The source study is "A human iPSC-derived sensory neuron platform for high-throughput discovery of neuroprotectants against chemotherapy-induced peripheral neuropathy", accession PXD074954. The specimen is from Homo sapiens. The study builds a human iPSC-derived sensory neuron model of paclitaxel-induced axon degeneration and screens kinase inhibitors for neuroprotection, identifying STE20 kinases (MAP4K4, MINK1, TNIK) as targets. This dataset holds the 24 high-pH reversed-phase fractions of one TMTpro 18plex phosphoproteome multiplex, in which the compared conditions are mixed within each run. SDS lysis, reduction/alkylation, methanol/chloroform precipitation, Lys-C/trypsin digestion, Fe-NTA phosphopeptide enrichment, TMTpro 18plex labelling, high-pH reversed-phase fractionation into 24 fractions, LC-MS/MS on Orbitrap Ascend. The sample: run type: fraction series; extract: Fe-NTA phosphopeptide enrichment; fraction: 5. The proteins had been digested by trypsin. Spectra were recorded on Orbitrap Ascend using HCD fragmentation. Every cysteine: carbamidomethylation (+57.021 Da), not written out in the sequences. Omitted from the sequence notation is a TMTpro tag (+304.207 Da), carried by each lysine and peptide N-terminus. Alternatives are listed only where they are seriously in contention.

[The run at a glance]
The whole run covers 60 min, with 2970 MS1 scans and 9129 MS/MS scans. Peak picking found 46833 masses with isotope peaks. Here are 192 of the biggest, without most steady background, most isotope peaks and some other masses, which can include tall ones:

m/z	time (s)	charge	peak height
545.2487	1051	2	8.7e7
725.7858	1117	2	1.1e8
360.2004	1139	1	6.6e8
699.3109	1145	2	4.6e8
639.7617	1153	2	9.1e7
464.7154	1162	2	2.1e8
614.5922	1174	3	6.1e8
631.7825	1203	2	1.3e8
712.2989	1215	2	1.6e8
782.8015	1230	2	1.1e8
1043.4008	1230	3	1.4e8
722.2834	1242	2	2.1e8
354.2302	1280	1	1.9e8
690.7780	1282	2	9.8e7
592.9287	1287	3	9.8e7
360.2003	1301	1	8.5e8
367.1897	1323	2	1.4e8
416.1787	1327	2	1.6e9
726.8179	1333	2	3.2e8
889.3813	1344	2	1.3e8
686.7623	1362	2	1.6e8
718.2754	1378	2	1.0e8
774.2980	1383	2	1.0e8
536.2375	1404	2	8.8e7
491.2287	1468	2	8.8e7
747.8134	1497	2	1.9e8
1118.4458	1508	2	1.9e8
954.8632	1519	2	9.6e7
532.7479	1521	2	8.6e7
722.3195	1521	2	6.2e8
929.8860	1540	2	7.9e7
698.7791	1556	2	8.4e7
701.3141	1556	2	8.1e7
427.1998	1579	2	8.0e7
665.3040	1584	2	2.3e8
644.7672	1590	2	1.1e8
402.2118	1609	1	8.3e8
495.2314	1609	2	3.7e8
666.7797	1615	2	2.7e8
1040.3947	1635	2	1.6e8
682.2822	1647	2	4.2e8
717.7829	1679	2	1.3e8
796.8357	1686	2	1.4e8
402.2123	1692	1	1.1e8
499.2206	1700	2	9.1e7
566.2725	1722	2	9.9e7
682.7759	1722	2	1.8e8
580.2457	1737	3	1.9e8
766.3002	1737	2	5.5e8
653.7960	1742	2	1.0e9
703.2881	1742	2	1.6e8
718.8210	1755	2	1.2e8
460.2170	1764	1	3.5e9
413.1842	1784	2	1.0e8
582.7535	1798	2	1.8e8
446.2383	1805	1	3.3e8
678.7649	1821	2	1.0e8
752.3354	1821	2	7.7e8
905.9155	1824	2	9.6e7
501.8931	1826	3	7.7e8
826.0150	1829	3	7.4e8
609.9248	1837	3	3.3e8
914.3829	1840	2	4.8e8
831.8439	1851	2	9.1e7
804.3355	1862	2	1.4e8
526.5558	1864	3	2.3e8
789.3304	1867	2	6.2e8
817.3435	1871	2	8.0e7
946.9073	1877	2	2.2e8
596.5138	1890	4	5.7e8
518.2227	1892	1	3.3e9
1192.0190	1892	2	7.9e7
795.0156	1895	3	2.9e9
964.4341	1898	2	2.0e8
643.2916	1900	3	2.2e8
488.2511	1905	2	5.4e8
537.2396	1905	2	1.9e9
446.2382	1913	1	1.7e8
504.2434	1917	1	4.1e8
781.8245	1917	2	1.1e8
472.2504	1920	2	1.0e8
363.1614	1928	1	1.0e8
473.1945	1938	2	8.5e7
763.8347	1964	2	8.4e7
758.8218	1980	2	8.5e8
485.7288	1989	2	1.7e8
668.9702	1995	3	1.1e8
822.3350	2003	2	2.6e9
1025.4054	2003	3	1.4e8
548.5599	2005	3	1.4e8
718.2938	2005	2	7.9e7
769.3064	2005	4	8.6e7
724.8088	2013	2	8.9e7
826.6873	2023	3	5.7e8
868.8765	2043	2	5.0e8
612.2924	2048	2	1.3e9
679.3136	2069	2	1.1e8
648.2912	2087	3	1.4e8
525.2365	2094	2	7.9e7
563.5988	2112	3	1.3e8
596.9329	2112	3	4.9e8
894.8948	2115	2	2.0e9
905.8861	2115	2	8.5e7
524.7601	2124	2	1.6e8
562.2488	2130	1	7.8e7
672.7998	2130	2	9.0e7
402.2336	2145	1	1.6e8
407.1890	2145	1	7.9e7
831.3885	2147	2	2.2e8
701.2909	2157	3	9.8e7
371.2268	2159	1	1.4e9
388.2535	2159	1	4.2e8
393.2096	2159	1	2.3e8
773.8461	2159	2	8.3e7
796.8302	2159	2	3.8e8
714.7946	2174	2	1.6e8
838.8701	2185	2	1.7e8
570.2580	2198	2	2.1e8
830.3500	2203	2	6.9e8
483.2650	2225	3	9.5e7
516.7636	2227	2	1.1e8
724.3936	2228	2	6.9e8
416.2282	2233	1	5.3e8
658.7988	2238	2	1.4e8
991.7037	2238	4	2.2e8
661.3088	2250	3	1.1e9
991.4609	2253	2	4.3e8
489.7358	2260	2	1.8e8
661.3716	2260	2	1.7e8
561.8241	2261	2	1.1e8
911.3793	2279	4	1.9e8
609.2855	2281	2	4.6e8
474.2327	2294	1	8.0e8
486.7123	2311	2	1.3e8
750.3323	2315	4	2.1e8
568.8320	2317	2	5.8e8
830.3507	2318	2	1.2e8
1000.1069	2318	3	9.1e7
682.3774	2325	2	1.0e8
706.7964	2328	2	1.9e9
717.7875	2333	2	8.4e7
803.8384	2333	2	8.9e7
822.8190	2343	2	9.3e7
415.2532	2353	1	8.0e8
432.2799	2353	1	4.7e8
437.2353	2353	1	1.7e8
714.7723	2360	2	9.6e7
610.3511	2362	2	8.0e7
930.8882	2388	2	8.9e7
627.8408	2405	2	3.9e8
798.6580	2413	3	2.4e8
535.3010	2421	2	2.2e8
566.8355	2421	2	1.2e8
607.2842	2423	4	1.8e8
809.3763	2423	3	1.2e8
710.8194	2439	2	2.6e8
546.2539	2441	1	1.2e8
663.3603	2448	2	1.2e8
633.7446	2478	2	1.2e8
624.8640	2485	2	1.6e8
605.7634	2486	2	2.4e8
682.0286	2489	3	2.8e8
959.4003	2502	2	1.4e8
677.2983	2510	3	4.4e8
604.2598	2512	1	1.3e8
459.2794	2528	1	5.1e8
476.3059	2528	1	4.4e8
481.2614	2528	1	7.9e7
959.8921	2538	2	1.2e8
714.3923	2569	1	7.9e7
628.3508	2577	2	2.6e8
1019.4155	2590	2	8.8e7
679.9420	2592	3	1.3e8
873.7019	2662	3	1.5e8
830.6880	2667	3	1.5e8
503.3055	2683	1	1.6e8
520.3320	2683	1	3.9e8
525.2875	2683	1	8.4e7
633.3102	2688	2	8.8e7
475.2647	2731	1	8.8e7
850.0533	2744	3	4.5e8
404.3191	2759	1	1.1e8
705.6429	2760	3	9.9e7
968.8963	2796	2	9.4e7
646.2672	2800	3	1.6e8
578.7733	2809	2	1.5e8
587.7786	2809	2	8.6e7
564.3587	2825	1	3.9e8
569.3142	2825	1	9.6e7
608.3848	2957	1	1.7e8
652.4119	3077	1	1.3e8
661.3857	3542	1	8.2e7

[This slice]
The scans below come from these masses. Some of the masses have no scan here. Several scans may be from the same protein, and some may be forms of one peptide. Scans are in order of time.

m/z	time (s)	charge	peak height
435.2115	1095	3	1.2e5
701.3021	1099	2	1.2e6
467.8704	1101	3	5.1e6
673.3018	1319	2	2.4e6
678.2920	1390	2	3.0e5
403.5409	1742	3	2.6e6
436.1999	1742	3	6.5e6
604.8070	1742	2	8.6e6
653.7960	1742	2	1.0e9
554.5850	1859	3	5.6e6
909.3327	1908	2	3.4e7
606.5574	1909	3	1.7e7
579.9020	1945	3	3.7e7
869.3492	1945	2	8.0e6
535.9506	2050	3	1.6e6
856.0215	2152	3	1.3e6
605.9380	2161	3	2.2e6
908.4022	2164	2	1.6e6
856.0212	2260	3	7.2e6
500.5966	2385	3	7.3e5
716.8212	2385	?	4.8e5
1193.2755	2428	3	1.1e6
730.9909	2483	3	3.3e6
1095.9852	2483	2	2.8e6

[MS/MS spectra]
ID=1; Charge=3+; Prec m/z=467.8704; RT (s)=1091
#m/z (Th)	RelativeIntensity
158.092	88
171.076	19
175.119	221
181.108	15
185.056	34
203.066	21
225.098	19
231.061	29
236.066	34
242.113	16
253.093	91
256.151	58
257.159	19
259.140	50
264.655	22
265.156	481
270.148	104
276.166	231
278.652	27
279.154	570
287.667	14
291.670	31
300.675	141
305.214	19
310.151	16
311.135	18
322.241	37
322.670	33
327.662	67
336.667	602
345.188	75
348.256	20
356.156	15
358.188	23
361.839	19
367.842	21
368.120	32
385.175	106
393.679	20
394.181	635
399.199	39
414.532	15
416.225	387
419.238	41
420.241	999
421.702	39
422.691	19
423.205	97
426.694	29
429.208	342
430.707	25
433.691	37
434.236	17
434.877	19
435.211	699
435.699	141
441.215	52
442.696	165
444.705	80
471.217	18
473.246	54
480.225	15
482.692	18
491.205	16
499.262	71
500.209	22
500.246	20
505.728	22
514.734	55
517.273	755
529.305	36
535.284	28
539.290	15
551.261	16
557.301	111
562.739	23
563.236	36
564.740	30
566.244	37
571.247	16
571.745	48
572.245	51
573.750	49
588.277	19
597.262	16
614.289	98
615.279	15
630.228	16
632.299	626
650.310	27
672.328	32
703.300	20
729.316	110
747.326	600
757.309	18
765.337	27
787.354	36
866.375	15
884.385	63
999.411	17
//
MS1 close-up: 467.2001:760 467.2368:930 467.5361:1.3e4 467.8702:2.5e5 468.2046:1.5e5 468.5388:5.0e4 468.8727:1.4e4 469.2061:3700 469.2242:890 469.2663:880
Peak labels: 175.119 -> y1 +R, 276.166 -> y2 +T, 434.236 -> y4 +AS, 420.241 -> b1 +D, 557.301 -> b2 +H, 279.154 -> b2(2+), 672.328 -> b3 +D, 336.667 -> b3(2+), 787.354 -> b4 +D, 394.181 -> b4(2+), 158.092 -> y1-17, 259.140 -> y2-17, 345.188 -> y3-18, 416.225 -> y4-18, 517.273 -> y5-98, 632.299 -> y6-98, 747.326 -> y7-98, 884.385 -> y8-98, 442.696 -> y8-98(2+), 539.290 -> b2-18, 270.148 -> b2-18(2+), 327.662 -> b3-18(2+), 385.175 -> b4-18(2+), 435.699 -> b5-98(2+), 471.217 -> b6-98(2+), 514.734 -> b7-98(2+), 529.305 -> a2, 435.211 -> precursor-98(3+), 203.066 -> internal DD-28, 225.098 -> internal HD-28, 231.061 -> internal DD, 253.093 -> internal HD, 368.120 -> internal HDD, 305.214 -> tag ion
Proposed peptide: DHDDT[Phospho]ASTR - 0.70; alternatively DHDDTAS[Phospho]TR - 0.30
The peaks do not settle the modification site.
From: Homeobox protein Meis1 (MEIS1, O00470)

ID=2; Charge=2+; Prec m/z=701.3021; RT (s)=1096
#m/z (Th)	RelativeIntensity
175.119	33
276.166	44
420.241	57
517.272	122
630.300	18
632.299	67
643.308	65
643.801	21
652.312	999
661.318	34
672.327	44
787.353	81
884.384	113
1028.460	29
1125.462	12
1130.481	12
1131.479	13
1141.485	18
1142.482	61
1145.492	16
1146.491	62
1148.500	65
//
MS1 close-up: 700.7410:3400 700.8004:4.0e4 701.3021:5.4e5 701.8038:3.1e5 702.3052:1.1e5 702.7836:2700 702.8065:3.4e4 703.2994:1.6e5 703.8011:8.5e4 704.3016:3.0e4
Peak labels: 175.119 -> y1 +R, 276.166 -> y2 +T, 420.241 -> b1 +D, 672.327 -> b3 +HD, 787.353 -> b4 +D, 517.272 -> y5-98, 632.299 -> y6-98, 884.384 -> y8-98, 1028.460 -> b7-98, 652.312 -> precursor-98(2+)
Proposed peptide: DHDDTAS[Phospho]TR - 0.75; alternatively DHDDT[Phospho]ASTR - 0.25
The peaks do not settle the modification site.
From: Homeobox protein Meis1 (MEIS1, O00470)

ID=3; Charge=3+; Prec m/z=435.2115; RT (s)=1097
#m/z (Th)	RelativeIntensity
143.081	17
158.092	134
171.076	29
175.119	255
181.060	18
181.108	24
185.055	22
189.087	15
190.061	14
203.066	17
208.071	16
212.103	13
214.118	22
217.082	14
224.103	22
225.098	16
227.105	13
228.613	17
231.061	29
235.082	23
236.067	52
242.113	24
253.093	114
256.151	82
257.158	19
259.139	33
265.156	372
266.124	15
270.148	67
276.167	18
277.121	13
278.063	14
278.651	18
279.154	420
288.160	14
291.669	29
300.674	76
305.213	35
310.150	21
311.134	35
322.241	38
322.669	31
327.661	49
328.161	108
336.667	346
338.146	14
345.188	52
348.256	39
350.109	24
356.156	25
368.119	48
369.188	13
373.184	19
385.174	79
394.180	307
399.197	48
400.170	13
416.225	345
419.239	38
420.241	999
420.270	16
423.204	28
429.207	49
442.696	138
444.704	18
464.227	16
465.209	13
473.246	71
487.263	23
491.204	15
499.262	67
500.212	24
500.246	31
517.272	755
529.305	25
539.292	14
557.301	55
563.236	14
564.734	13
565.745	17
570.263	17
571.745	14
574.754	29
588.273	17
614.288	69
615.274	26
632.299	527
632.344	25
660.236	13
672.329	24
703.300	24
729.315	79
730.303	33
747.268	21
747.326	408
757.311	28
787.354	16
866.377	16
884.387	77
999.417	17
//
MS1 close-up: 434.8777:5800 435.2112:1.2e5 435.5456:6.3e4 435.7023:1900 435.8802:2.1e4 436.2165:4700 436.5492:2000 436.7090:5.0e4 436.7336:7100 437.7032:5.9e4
Peak labels: 175.119 -> y1 +R, 276.167 -> y2 +T, 345.188 -> y3 +S[Dehydrated], 416.225 -> y4 +A, 517.272 -> y5 +T, 259.139 -> y5(2+), 632.299 -> y6 +D, 747.326 -> y7 +D, 884.387 -> y8 +H, 442.696 -> y8(2+), 420.241 -> b1 +D, 557.301 -> b2 +H, 279.154 -> b2(2+), 672.329 -> b3 +D, 336.667 -> b3(2+), 787.354 -> b4 +D, 394.180 -> b4(2+), 444.704 -> b5(2+) +T, 158.092 -> y1-17, 328.161 -> y3-17, 399.197 -> y4-17, 499.262 -> y5-18, 500.246 -> y5-17, 614.288 -> y6-18, 615.274 -> y6-17, 729.315 -> y7-18, 730.303 -> y7-17, 866.377 -> y8-18, 539.292 -> b2-18, 270.148 -> b2-18(2+), 327.661 -> b3-18(2+), 385.174 -> b4-18(2+), 529.305 -> a2, 429.207 -> precursor-18(3+), 143.081 -> internal S[Dehydrated]T-28, 171.076 -> internal S[Dehydrated]T, 189.087 -> internal DT-28, 203.066 -> internal DD-28, 217.082 -> internal DT, 224.103 -> internal TAS[Dehydrated]-18, 225.098 -> internal HD-28, 231.061 -> internal DD, 242.113 -> internal TAS[Dehydrated], 253.093 -> internal HD, 368.119 -> internal HDD, 305.213 -> tag ion
Proposed peptide: DHDDTAS[Dehydrated]TR - 0.85
From: Homeobox protein Meis1 (MEIS1, O00470)

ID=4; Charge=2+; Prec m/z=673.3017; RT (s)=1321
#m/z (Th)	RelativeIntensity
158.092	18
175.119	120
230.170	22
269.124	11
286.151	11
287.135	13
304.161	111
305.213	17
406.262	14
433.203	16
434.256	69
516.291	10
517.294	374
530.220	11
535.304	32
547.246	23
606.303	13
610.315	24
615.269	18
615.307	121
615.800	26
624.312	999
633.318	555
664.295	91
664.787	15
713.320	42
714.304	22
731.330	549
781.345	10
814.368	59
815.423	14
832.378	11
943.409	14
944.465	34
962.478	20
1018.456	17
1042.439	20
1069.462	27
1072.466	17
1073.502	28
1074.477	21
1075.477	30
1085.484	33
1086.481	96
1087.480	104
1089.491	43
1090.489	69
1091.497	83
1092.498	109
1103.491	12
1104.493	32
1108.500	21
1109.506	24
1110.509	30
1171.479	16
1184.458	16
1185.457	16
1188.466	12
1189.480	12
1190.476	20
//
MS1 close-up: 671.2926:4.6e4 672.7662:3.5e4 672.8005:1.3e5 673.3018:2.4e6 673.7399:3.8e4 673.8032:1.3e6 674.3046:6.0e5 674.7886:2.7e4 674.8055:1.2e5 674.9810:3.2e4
Peak labels: 175.119 -> y1 +R, 304.161 -> y2 +E, 433.203 -> y3 +E, 547.246 -> y4 +N, 731.330 -> y6 +PS, 434.256 -> b1 +E, 615.269 -> b2 +T[Phospho], 1042.439 -> b6, 1171.479 -> b7 +E, 158.092 -> y1-17, 286.151 -> y2-18, 287.135 -> y2-17, 530.220 -> y4-17, 713.320 -> y6-18, 714.304 -> y6-17, 814.368 -> y7-98, 517.294 -> b2-98, 781.345 -> b4-18, 815.423 -> b5-98, 944.465 -> b6-98, 1073.502 -> b7-98, 406.262 -> a1, 624.312 -> precursor-98(2+), 664.295 -> precursor-18(2+), 664.787 -> precursor-17(2+), 305.213 -> tag ion
Proposed peptide: ET[Phospho]PSNEER - 0.99
From: Uncharacterized protein KIAA0232 (KIAA0232, Q92628)

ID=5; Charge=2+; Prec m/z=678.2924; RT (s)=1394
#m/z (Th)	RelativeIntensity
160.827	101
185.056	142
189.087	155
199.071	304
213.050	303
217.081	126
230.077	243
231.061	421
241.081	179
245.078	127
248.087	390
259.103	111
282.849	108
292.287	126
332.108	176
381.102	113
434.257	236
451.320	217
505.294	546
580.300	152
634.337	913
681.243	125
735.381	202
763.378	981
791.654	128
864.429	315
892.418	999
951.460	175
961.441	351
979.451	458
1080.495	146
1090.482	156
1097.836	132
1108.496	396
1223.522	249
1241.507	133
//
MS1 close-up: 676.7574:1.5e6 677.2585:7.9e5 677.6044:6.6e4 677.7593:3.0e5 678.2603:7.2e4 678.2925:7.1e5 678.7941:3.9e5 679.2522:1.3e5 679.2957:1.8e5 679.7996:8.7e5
Peak labels: 248.087 -> y2 +DN, 434.257 -> b1 +E, 505.294 -> b2 +A, 634.337 -> b3 +E, 763.378 -> b4 +E, 892.418 -> b5 +E, 979.451 -> b6 +S, 1108.496 -> b7 +E, 1223.522 -> b8 +D, 230.077 -> y2-18, 231.061 -> y2-17, 961.441 -> b6-18, 1090.482 -> b7-18, 735.381 -> a4, 864.429 -> a5, 951.460 -> a6, 1080.495 -> a7, 189.087 -> internal ES-28, 199.071 -> internal ES-18, 217.081 -> internal ES, 245.078 -> internal ED, 332.108 -> internal SED
Proposed peptide: EAEEESEDN - 0.99
From: Eukaryotic translation initiation factor 4 gamma 3 (EIF4G3, O43432)

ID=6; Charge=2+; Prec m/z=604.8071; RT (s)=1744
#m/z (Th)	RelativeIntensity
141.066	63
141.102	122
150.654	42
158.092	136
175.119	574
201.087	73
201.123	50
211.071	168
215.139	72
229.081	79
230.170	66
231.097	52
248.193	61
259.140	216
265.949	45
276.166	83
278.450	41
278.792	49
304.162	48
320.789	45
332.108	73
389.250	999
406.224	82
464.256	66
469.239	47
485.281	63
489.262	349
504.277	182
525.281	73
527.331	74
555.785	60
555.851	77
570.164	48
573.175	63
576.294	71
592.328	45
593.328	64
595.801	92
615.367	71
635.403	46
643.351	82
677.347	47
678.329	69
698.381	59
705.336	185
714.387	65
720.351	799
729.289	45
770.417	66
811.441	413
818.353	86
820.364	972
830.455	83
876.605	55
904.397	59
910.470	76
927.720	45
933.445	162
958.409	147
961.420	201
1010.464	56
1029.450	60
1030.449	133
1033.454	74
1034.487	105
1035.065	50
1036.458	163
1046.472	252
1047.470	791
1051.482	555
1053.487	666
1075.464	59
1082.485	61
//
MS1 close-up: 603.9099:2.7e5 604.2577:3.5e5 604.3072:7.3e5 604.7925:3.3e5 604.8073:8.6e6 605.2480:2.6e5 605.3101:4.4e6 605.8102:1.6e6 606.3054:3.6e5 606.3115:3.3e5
Peak labels: 175.119 -> y1 +R, 276.166 -> y2 +T, 389.250 -> y3 +I, 504.277 -> y4 +D, 720.351 -> y6 +SE, 489.262 -> b2 +S[Dehydrated]D, 576.294 -> b3 +S, 705.336 -> b4 +E, 820.364 -> b5 +D, 933.445 -> b6 +I, 1034.487 -> b7 +T, 158.092 -> y1-17, 259.140 -> y2-17, 818.353 -> y7-17, 595.801 -> precursor-18(2+), 215.139 -> internal IT, 332.108 -> internal DSE
Proposed peptide: S[Dehydrated]DSEDITR - 0.90
From: Homeobox protein Meis1 (MEIS1, O00470)

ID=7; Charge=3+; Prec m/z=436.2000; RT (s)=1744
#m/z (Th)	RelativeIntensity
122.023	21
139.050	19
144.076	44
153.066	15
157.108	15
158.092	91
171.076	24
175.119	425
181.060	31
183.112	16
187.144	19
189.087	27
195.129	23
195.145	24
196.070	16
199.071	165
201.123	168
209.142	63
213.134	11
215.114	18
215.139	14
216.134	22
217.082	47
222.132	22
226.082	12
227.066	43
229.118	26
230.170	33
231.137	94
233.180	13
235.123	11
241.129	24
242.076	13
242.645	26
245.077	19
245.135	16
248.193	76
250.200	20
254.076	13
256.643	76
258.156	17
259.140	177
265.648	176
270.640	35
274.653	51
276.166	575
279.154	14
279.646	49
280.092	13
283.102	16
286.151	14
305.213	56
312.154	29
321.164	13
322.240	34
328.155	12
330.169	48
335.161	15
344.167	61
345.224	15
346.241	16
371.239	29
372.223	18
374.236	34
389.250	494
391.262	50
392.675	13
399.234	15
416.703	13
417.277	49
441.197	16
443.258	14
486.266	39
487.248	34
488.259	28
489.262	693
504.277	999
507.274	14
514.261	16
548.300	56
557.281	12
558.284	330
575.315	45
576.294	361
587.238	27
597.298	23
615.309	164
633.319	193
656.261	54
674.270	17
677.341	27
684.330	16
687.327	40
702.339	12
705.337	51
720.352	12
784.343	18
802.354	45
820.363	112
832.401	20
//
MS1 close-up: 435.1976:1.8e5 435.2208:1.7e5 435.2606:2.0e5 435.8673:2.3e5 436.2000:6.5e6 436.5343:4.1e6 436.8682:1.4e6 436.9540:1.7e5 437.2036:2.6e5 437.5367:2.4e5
Relative to scan 6, this peptide measures about 97.98 Da heavier. The peaks in common include scan 6's y1, y2, y3, y4 and y6. Shifted by that mass: scan 6's b2 to 587.238, b3 to 674.270.
Peak labels: 175.119 -> y1 +R, 276.166 -> y2 +T, 389.250 -> y3 +I, 195.129 -> y3(2+), 504.277 -> y4 +D, 633.319 -> y5 +E, 720.352 -> y6 +S, 587.238 -> b2 +S[Phospho]D, 674.270 -> b3 +S, 157.108 -> y1-18, 158.092 -> y1-17, 258.156 -> y2-18, 259.140 -> y2-17, 371.239 -> y3-18, 372.223 -> y3-17, 486.266 -> y4-18, 487.248 -> y4-17, 615.309 -> y5-18, 702.339 -> y6-18, 489.262 -> b2-98, 576.294 -> b3-98, 656.261 -> b3-18, 705.337 -> b4-98, 820.363 -> b5-98, 187.144 -> internal IT-28, 189.087 -> internal SE-28, 199.071 -> internal SE-18, 201.123 -> internal DI-28, 215.139 -> internal IT, 217.082 -> internal SE, 227.066 -> internal ED-18, 229.118 -> internal DI, 245.077 -> internal ED, 305.213 -> tag ion
Proposed peptide: S[Phospho]DSEDITR - 0.99
From: Homeobox protein Meis1 (MEIS1, O00470)

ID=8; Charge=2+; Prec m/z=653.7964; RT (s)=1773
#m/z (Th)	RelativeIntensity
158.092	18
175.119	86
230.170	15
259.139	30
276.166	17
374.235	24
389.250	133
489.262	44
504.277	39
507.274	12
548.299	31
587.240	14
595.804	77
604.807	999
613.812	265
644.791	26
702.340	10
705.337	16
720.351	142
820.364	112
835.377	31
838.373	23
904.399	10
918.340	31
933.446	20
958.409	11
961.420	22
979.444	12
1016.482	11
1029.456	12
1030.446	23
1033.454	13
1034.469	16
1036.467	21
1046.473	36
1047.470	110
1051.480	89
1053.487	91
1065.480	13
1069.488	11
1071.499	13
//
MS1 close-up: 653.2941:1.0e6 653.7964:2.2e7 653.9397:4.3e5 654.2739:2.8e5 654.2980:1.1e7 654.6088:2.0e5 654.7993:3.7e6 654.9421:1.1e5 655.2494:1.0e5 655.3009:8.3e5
Same neutral mass as scan 7, at another charge and at about the same time. The peaks in common include that scan's b2, y1, y2, y3, y4 and y6.
Peak labels: 175.119 -> y1 +R, 276.166 -> y2 +T, 389.250 -> y3 +I, 504.277 -> y4 +D, 720.351 -> y6 +SE, 835.377 -> y7 +D, 587.240 -> b2 +S[Phospho]D, 918.340 -> b5 +SED, 158.092 -> y1-17, 259.139 -> y2-17, 702.340 -> y6-18, 489.262 -> b2-98, 705.337 -> b4-98, 820.364 -> b5-98, 933.446 -> b6-98, 604.807 -> precursor-98(2+), 644.791 -> precursor-18(2+)
Proposed peptide: S[Phospho]DSEDITR - 0.99
From: Homeobox protein Meis1 (MEIS1, O00470)

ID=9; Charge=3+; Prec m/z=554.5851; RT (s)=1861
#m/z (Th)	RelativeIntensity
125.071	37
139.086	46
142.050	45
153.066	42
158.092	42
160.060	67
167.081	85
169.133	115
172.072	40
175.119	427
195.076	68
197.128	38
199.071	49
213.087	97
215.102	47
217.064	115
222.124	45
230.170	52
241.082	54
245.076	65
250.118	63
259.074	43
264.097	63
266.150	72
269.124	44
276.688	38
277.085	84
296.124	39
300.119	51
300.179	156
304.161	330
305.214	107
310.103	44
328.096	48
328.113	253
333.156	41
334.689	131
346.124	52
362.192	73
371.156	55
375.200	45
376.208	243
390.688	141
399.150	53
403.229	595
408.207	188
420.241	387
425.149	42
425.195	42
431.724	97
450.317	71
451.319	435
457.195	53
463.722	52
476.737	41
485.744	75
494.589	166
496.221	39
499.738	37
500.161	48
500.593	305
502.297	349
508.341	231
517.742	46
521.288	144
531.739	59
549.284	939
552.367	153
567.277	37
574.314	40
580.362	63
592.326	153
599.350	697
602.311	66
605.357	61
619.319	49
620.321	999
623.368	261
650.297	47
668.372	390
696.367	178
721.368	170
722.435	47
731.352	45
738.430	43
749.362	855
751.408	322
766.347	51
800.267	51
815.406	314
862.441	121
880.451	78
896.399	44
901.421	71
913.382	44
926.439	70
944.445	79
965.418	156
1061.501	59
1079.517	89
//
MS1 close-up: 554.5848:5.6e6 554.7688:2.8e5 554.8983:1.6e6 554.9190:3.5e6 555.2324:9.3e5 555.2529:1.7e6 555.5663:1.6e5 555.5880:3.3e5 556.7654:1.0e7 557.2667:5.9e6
Peak labels: 175.119 -> y1 +R, 304.161 -> y2 +E, 403.229 -> y3 +V, 502.297 -> y4 +V, 599.350 -> y5 +P, 300.179 -> y5(2+), 766.347 -> y6 +S[Phospho], 913.382 -> y7 +M[Oxidation], 457.195 -> y7(2+), 420.241 -> b1 +D, 549.284 -> b2 +E, 620.321 -> b3 +A, 749.362 -> b4 +E, 896.399 -> b5 +M[Oxidation], 158.092 -> y1-17, 668.372 -> y6-98, 334.689 -> y6-98(2+), 815.406 -> y7-98, 408.207 -> y7-98(2+), 425.195 -> y7-64(2+), 944.445 -> y8-98, 602.311 -> b3-18, 731.352 -> b4-18, 965.418 -> b6-98, 521.288 -> a2, 592.326 -> a3, 721.368 -> a4, 169.133 -> internal PV-28, 197.128 -> internal PV, 259.074 -> internal EM[Oxidation]-18, 277.085 -> internal EM[Oxidation], 305.214 -> tag ion
Proposed peptide: DEAEM[Oxidation]S[Phospho]PVVER - 0.99
From: Paralemmin-3 (PALM3, A6NDB9)

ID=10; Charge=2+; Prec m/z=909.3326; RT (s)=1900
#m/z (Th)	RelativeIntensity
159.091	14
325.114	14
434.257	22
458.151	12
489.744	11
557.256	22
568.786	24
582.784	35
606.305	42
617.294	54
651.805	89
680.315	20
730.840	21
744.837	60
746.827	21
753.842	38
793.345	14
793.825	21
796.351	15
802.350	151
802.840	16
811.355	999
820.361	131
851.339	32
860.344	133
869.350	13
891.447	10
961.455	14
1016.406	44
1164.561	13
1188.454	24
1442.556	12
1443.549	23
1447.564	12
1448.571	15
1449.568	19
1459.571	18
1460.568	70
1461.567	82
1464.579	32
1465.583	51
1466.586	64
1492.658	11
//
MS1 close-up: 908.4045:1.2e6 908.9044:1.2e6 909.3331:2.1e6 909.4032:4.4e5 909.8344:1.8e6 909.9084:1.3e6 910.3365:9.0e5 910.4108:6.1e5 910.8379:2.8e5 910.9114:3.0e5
Peak labels: 434.257 -> b1 +E, 606.305 -> b3 +GD, 891.447 -> b5 +RE, 489.744 -> b6(2+) +S, 1164.561 -> b7 +W, 582.784 -> b7(2+), 961.455 -> b6-17, 617.294 -> b8-98(2+), 793.825 -> b11-98(2+), 860.344 -> precursor-98(2+), 159.091 -> immonium W
Proposed peptide: EGDRESWS[Phospho]S[Phospho]GED - 0.90
From: Nestin (NES, P48681)

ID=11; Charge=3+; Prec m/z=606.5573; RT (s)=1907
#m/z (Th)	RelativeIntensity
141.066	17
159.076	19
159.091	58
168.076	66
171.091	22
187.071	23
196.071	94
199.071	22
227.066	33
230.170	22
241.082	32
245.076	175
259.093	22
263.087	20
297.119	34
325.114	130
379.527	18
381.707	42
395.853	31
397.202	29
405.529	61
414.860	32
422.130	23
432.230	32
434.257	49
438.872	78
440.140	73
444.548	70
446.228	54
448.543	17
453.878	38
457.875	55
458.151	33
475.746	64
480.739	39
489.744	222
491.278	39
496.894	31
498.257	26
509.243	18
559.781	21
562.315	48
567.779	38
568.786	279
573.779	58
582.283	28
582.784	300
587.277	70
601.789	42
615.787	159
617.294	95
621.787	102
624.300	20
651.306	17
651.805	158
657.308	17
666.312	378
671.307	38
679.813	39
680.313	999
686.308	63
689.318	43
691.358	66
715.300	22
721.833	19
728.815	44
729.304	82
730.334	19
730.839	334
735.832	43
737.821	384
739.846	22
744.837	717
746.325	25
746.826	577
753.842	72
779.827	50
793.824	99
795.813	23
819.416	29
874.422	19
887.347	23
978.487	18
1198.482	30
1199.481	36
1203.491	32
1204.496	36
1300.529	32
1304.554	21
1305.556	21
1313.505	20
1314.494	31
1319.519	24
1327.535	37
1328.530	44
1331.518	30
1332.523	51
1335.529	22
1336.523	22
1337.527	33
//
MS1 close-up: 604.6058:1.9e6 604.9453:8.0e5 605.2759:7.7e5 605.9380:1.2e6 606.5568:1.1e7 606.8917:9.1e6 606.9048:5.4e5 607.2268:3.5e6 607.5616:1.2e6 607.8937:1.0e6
The same neutral mass as scan 10, at another charge and at about the same time. Recurring here: scan 10's b1, b6(2+) and b7(2+).
Peak labels: 263.087 -> y2 +ED, 434.257 -> b1 +E, 491.278 -> b2 +G, 381.707 -> b4(2+) +DR, 446.228 -> b5(2+) +E, 978.487 -> b6 +S, 489.744 -> b6(2+), 582.784 -> b7(2+) +W, 245.076 -> y2-18, 874.422 -> b5-17, 480.739 -> b6-18(2+), 573.779 -> b7-18(2+), 617.294 -> b8-98(2+), 729.304 -> b10-98(2+), 793.824 -> b11-98(2+), 159.091 -> immonium W
Proposed peptide: EGDRESWS[Phospho]S[Phospho]GED - 0.90; alternatively EGDRES[Phospho]WSS[Phospho]GED - 0.10
The peaks do not settle the modification site.
From: Nestin (NES, P48681)

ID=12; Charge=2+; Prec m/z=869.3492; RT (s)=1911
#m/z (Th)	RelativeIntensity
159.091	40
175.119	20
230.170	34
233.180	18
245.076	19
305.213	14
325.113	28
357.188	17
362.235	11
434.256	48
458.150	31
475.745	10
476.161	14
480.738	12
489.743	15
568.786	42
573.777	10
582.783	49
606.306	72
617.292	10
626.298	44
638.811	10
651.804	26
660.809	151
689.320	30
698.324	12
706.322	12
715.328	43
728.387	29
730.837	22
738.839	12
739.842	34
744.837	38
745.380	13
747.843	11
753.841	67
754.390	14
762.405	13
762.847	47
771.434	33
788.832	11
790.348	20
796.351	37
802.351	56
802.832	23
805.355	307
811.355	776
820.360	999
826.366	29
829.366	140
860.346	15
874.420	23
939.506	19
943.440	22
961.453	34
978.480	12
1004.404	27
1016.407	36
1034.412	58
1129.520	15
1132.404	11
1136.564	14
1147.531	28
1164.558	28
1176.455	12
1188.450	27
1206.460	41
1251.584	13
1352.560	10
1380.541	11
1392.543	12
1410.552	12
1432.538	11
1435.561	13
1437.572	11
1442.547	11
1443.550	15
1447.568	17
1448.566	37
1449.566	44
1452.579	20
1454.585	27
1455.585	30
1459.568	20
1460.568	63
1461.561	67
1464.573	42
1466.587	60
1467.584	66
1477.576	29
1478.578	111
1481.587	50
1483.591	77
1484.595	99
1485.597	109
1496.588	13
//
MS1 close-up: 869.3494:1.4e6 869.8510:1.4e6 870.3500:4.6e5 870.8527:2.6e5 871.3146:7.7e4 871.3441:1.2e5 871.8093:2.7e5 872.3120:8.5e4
Compared with scan 11, the neutral mass is about 79.97 Da lighter. Recurring here: that scan's b1, b6, b6(2+) and b7(2+).
Peak labels: 434.256 -> b1 +E, 606.306 -> b3 +GD, 762.405 -> b4 +R, 978.480 -> b6 +ES, 489.743 -> b6(2+), 1164.558 -> b7 +W, 582.783 -> b7(2+), 1251.584 -> b8 +S, 626.298 -> b8(2+), 802.832 -> b11(2+) +S[Phospho]GE, 245.076 -> y2-18, 476.161 -> y5-98, 1034.412 -> y9-98, 1206.460 -> y11-98, 745.380 -> b4-17, 874.420 -> b5-17, 961.453 -> b6-17, 480.738 -> b6-18(2+), 1147.531 -> b7-17, 573.777 -> b7-18(2+), 617.292 -> b8-18(2+), 660.809 -> b9-98(2+), 689.320 -> b10-98(2+), 753.841 -> b11-98(2+), 1136.564 -> a7, 820.360 -> precursor-98(2+), 860.346 -> precursor-18(2+), 159.091 -> immonium W, 305.213 -> tag ion
Proposed peptide: EGDRESWSS[Phospho]GED - 0.95; alternatively EGDRESWS[Phospho]SGED - 0.05
The peaks do not settle the modification site.
From: Nestin (NES, P48681)

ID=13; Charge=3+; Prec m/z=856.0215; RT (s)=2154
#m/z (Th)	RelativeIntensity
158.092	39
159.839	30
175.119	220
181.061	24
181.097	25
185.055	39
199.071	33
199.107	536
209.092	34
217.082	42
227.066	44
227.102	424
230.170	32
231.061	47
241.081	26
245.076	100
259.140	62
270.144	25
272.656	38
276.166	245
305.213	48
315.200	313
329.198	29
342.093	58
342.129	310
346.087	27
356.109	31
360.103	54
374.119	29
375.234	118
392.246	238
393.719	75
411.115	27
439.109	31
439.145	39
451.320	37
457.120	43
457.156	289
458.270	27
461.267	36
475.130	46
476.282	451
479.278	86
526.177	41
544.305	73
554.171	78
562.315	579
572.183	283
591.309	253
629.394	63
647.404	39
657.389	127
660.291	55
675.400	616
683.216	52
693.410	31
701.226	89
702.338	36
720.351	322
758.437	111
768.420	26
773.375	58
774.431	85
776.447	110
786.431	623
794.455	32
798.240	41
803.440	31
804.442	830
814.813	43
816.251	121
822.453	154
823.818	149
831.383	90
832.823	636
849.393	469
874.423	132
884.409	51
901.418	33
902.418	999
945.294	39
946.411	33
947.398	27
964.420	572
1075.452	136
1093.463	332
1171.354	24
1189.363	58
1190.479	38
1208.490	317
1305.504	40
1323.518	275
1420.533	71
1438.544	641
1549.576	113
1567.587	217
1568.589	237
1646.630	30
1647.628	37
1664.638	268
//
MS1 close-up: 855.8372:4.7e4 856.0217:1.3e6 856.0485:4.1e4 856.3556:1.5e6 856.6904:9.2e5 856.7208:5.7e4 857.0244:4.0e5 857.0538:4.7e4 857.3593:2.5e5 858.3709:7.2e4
Peak labels: 175.119 -> y1 +R, 276.166 -> y2 +T, 375.234 -> y3 +V, 476.282 -> y4 +T, 591.309 -> y5 +D, 720.351 -> y6 +E, 849.393 -> y7 +E, 964.420 -> y8 +D, 1093.463 -> y9 +E, 1208.490 -> y10 +D, 1323.518 -> y11 +D, 1438.544 -> y12 +D, 1567.587 -> y13 +E, 1664.638 -> y14 +P, 832.823 -> y14(2+), 392.246 -> b1 +S, 479.278 -> b2 +S, 660.291 -> b3 +T[Phospho], 773.375 -> b4 +L, 902.418 -> b5 +E, 158.092 -> y1-17, 259.140 -> y2-17, 458.270 -> y4-18, 702.338 -> y6-18, 831.383 -> y7-18, 946.411 -> y8-18, 947.398 -> y8-17, 1075.452 -> y9-18, 1190.479 -> y10-18, 1305.504 -> y11-18, 1420.533 -> y12-18, 1549.576 -> y13-18, 1646.630 -> y14-18, 823.818 -> y14-18(2+), 461.267 -> b2-18, 562.315 -> b3-98, 675.400 -> b4-98, 804.442 -> b5-98, 884.409 -> b5-18, 874.423 -> a5, 199.071 -> internal DT-18, 199.107 -> internal EP-28, 209.092 -> internal EP-18, 217.082 -> internal DT, 227.066 -> internal ED-18, 227.102 -> internal EP, 231.061 -> internal DD, 245.076 -> internal ED, 342.093 -> internal EDD-18, 342.129 -> internal PED, 346.087 -> internal DDD, 356.109 -> internal EDE-18, 360.103 -> internal EDD, 374.119 -> internal EDE, 457.156 -> internal PEDD, 475.130 -> internal EDDD, 572.183 -> internal PEDDD, 701.226 -> internal PEDDDE, 305.213 -> tag ion, 1568.589 -> y13+i, 1647.628 -> y14-18+i
Proposed peptide: SST[Phospho]LEPEDDDEDEEDTVTR - 0.95
From: Protein eva-1 homolog B (EVA1B, Q9NVM1)

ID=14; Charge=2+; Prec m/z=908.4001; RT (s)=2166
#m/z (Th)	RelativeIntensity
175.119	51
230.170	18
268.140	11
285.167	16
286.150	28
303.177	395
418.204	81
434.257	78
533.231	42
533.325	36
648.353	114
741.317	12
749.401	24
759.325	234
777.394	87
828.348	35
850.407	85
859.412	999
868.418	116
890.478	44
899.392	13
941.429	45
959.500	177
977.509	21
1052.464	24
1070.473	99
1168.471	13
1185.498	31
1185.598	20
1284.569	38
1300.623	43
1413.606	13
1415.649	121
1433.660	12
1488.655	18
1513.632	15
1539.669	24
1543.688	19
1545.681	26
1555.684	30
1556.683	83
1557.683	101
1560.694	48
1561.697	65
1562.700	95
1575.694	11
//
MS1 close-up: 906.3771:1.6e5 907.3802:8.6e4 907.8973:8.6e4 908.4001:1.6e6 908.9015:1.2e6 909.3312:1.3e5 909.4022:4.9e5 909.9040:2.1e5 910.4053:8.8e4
Peak labels: 175.119 -> y1 +R, 303.177 -> y2 +Q, 418.204 -> y3 +D, 533.231 -> y4 +D, 759.325 -> y6 +PE, 434.257 -> b1 +E, 533.325 -> b2 +V, 648.353 -> b3 +D, 777.394 -> b4 +E, 890.478 -> b5 +I, 1513.632 -> b10, 285.167 -> y2-18, 286.150 -> y2-17, 741.317 -> y6-18, 828.348 -> y7-98, 941.429 -> y8-98, 1070.473 -> y9-98, 1185.498 -> y10-98, 1284.569 -> y11-98, 959.500 -> b6-98, 1185.598 -> b8-98, 1300.623 -> b9-98, 1415.649 -> b10-98, 749.401 -> a4, 859.412 -> precursor-98(2+), 899.392 -> precursor-18(2+)
Proposed peptide: EVDEIS[Phospho]PEDDQR - 0.99
From: RNA-binding protein 15 (RBM15, Q96T37)

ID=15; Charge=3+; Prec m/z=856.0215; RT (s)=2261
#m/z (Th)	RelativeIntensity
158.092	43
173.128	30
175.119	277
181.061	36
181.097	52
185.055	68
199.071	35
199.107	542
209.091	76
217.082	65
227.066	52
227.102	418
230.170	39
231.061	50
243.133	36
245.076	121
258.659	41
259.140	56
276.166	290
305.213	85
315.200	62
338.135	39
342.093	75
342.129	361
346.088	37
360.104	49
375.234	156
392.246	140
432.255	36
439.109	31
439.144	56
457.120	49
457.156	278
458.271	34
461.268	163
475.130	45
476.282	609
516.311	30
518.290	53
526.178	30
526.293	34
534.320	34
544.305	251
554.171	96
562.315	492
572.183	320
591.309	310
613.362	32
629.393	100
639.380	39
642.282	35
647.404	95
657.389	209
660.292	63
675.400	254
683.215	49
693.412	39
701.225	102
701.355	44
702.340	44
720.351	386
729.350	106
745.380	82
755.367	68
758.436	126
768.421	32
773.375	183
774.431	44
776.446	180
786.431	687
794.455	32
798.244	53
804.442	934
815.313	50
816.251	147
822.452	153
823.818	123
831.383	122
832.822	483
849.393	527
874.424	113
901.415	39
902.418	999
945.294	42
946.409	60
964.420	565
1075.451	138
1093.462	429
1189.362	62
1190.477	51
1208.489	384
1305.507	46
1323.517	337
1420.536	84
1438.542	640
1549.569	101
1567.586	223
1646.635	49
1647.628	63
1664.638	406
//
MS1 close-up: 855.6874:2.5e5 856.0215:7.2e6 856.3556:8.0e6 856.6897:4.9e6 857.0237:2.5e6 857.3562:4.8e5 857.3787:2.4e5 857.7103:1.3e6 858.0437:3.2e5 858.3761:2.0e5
The same precursor as scan 13, but 2 min later. A modification may sit on another residue here, which would move the fragments between the two sites. Shared peaks include scan 13's y8, y9, y10, y11, y12, y13, y14 and y14(2+).
Peak labels: 175.119 -> y1 +R, 276.166 -> y2 +T, 375.234 -> y3 +V, 476.282 -> y4 +T, 591.309 -> y5 +D, 720.351 -> y6 +E, 849.393 -> y7 +E, 964.420 -> y8 +D, 1093.462 -> y9 +E, 1208.489 -> y10 +D, 1323.517 -> y11 +D, 1438.542 -> y12 +D, 1567.586 -> y13 +E, 1664.638 -> y14 +P, 832.822 -> y14(2+), 392.246 -> b1 +S, 660.292 -> b3 +S[Phospho]T, 773.375 -> b4 +L, 902.418 -> b5 +E, 158.092 -> y1-17, 259.140 -> y2-17, 458.271 -> y4-18, 702.340 -> y6-18, 831.383 -> y7-18, 946.409 -> y8-18, 1075.451 -> y9-18, 1190.477 -> y10-18, 1305.507 -> y11-18, 1420.536 -> y12-18, 1549.569 -> y13-18, 1646.635 -> y14-18, 823.818 -> y14-18(2+), 461.268 -> b2-98, 562.315 -> b3-98, 642.282 -> b3-18, 675.400 -> b4-98, 755.367 -> b4-18, 804.442 -> b5-98, 745.380 -> a4, 874.424 -> a5, 199.071 -> internal DT-18, 199.107 -> internal EP-28, 209.091 -> internal EP-18, 217.082 -> internal DT, 227.066 -> internal ED-18, 227.102 -> internal EP, 231.061 -> internal DD, 243.133 -> internal LE, 245.076 -> internal ED, 342.093 -> internal EDD-18, 342.129 -> internal PED, 346.088 -> internal DDD, 360.104 -> internal EDD, 457.156 -> internal PEDD, 475.130 -> internal EDDD, 572.183 -> internal PEDDD, 701.225 -> internal PEDDDE, 305.213 -> tag ion, 1647.628 -> y14-18+i
Proposed peptide: SS[Phospho]TLEPEDDDEDEEDTVTR - 0.95
From: Protein eva-1 homolog B (EVA1B, Q9NVM1)

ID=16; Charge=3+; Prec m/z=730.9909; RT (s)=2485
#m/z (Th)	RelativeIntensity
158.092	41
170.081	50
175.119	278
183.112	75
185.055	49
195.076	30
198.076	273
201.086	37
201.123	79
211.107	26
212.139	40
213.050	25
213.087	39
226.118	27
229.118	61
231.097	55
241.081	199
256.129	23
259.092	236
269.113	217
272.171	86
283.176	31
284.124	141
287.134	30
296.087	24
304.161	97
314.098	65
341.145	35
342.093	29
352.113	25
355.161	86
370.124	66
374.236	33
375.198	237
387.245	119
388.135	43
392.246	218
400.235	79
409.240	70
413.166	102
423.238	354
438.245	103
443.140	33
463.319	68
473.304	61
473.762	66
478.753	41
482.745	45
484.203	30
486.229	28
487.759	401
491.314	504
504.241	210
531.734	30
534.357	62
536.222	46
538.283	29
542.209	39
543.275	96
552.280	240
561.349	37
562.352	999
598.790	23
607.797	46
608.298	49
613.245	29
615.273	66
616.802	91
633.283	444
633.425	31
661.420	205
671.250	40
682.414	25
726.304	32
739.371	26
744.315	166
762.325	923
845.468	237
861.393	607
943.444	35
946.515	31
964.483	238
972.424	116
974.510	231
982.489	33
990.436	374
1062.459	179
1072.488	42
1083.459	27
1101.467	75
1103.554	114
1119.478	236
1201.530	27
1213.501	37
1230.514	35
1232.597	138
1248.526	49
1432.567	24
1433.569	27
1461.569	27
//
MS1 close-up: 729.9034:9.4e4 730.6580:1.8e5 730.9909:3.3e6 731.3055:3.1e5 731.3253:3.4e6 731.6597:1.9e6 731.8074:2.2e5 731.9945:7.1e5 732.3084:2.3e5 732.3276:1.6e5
Peak labels: 175.119 -> y1 +R, 304.161 -> y2 +E, 375.198 -> y3 +A, 504.241 -> y4 +E, 633.283 -> y5 +E, 762.325 -> y6 +E, 861.393 -> y7 +V, 990.436 -> y8 +E, 1119.478 -> y9 +E, 1248.526 -> y10 +E, 392.246 -> b1 +S, 491.314 -> b2 +V, 562.352 -> b3 +A, 661.420 -> b4 +V, 943.444 -> b6 +S[Phospho]D, 1072.488 -> b7 +E, 1201.530 -> b8 +E, 158.092 -> y1-17, 287.134 -> y2-17, 486.229 -> y4-18, 615.273 -> y5-18, 744.315 -> y6-18, 972.424 -> y8-18, 1101.467 -> y9-18, 1230.514 -> y10-18, 1432.567 -> y12-98, 473.304 -> b2-18, 845.468 -> b6-98, 974.510 -> b7-98, 1103.554 -> b8-98, 1232.597 -> b9-98, 463.319 -> a2, 534.357 -> a3, 633.425 -> a4, 201.086 -> internal EA, 201.123 -> internal EV-28, 211.107 -> internal EV-18, 229.118 -> internal EV, 231.097 -> internal EE-28, 241.081 -> internal EE-18, 259.092 -> internal EE, 370.124 -> internal EEE-18, 388.135 -> internal EEE, 1433.569 -> y12-98+i
Proposed peptide: SVAVS[Phospho]DEEEVEEEAER - 0.99
From: ATPase MORC2 (MORC2, Q9Y6X9)

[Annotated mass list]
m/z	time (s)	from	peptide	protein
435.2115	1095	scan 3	DHDDTAS[Dehydrated]TR	MEIS1
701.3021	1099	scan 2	DHDDTAS[Phospho]TR (site uncertain)	MEIS1
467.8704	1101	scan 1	DHDDT[Phospho]ASTR (site uncertain)	MEIS1
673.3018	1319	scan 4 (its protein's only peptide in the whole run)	ET[Phospho]PSNEER	KIAA0232 (rests on one peptide)
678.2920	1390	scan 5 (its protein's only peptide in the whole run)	EAEEESEDN	EIF4G3 (rests on one peptide)
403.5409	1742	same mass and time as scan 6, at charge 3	S[Dehydrated]DSEDITR	MEIS1
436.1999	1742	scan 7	S[Phospho]DSEDITR	MEIS1
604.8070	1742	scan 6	S[Dehydrated]DSEDITR	MEIS1
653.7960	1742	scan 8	S[Phospho]DSEDITR	MEIS1
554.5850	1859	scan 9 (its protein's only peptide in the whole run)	DEAEM[Oxidation]S[Phospho]PVVER	PALM3 (rests on one peptide)
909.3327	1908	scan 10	EGDRESWS[Phospho]S[Phospho]GED	NES
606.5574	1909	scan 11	EGDRESWS[Phospho]S[Phospho]GED (site uncertain)	NES
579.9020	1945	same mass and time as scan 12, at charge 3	EGDRESWSS[Phospho]GED (site uncertain)	NES
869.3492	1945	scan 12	EGDRESWSS[Phospho]GED (site uncertain)	NES
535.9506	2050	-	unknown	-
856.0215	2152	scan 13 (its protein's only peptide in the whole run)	SST[Phospho]LEPEDDDEDEEDTVTR	EVA1B (rests on one peptide)
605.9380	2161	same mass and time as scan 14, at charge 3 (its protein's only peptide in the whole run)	EVDEIS[Phospho]PEDDQR	RBM15 (rests on one peptide)
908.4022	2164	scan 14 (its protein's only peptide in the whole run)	EVDEIS[Phospho]PEDDQR	RBM15 (rests on one peptide)
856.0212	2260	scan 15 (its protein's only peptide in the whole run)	SS[Phospho]TLEPEDDDEDEEDTVTR	EVA1B (rests on one peptide)
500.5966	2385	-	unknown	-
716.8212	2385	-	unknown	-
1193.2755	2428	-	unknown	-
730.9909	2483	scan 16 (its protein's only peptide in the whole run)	SVAVS[Phospho]DEEEVEEEAER	MORC2 (rests on one peptide)
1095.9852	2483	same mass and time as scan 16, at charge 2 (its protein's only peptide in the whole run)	SVAVS[Phospho]DEEEVEEEAER	MORC2 (rests on one peptide)

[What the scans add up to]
- Scans 1, 2, 3, 6, 7 and 8: 2 peptides of Homeobox protein Meis1 (MEIS1, O00470). These scans cover residues 196-203 and 216-224 of its 390 residues.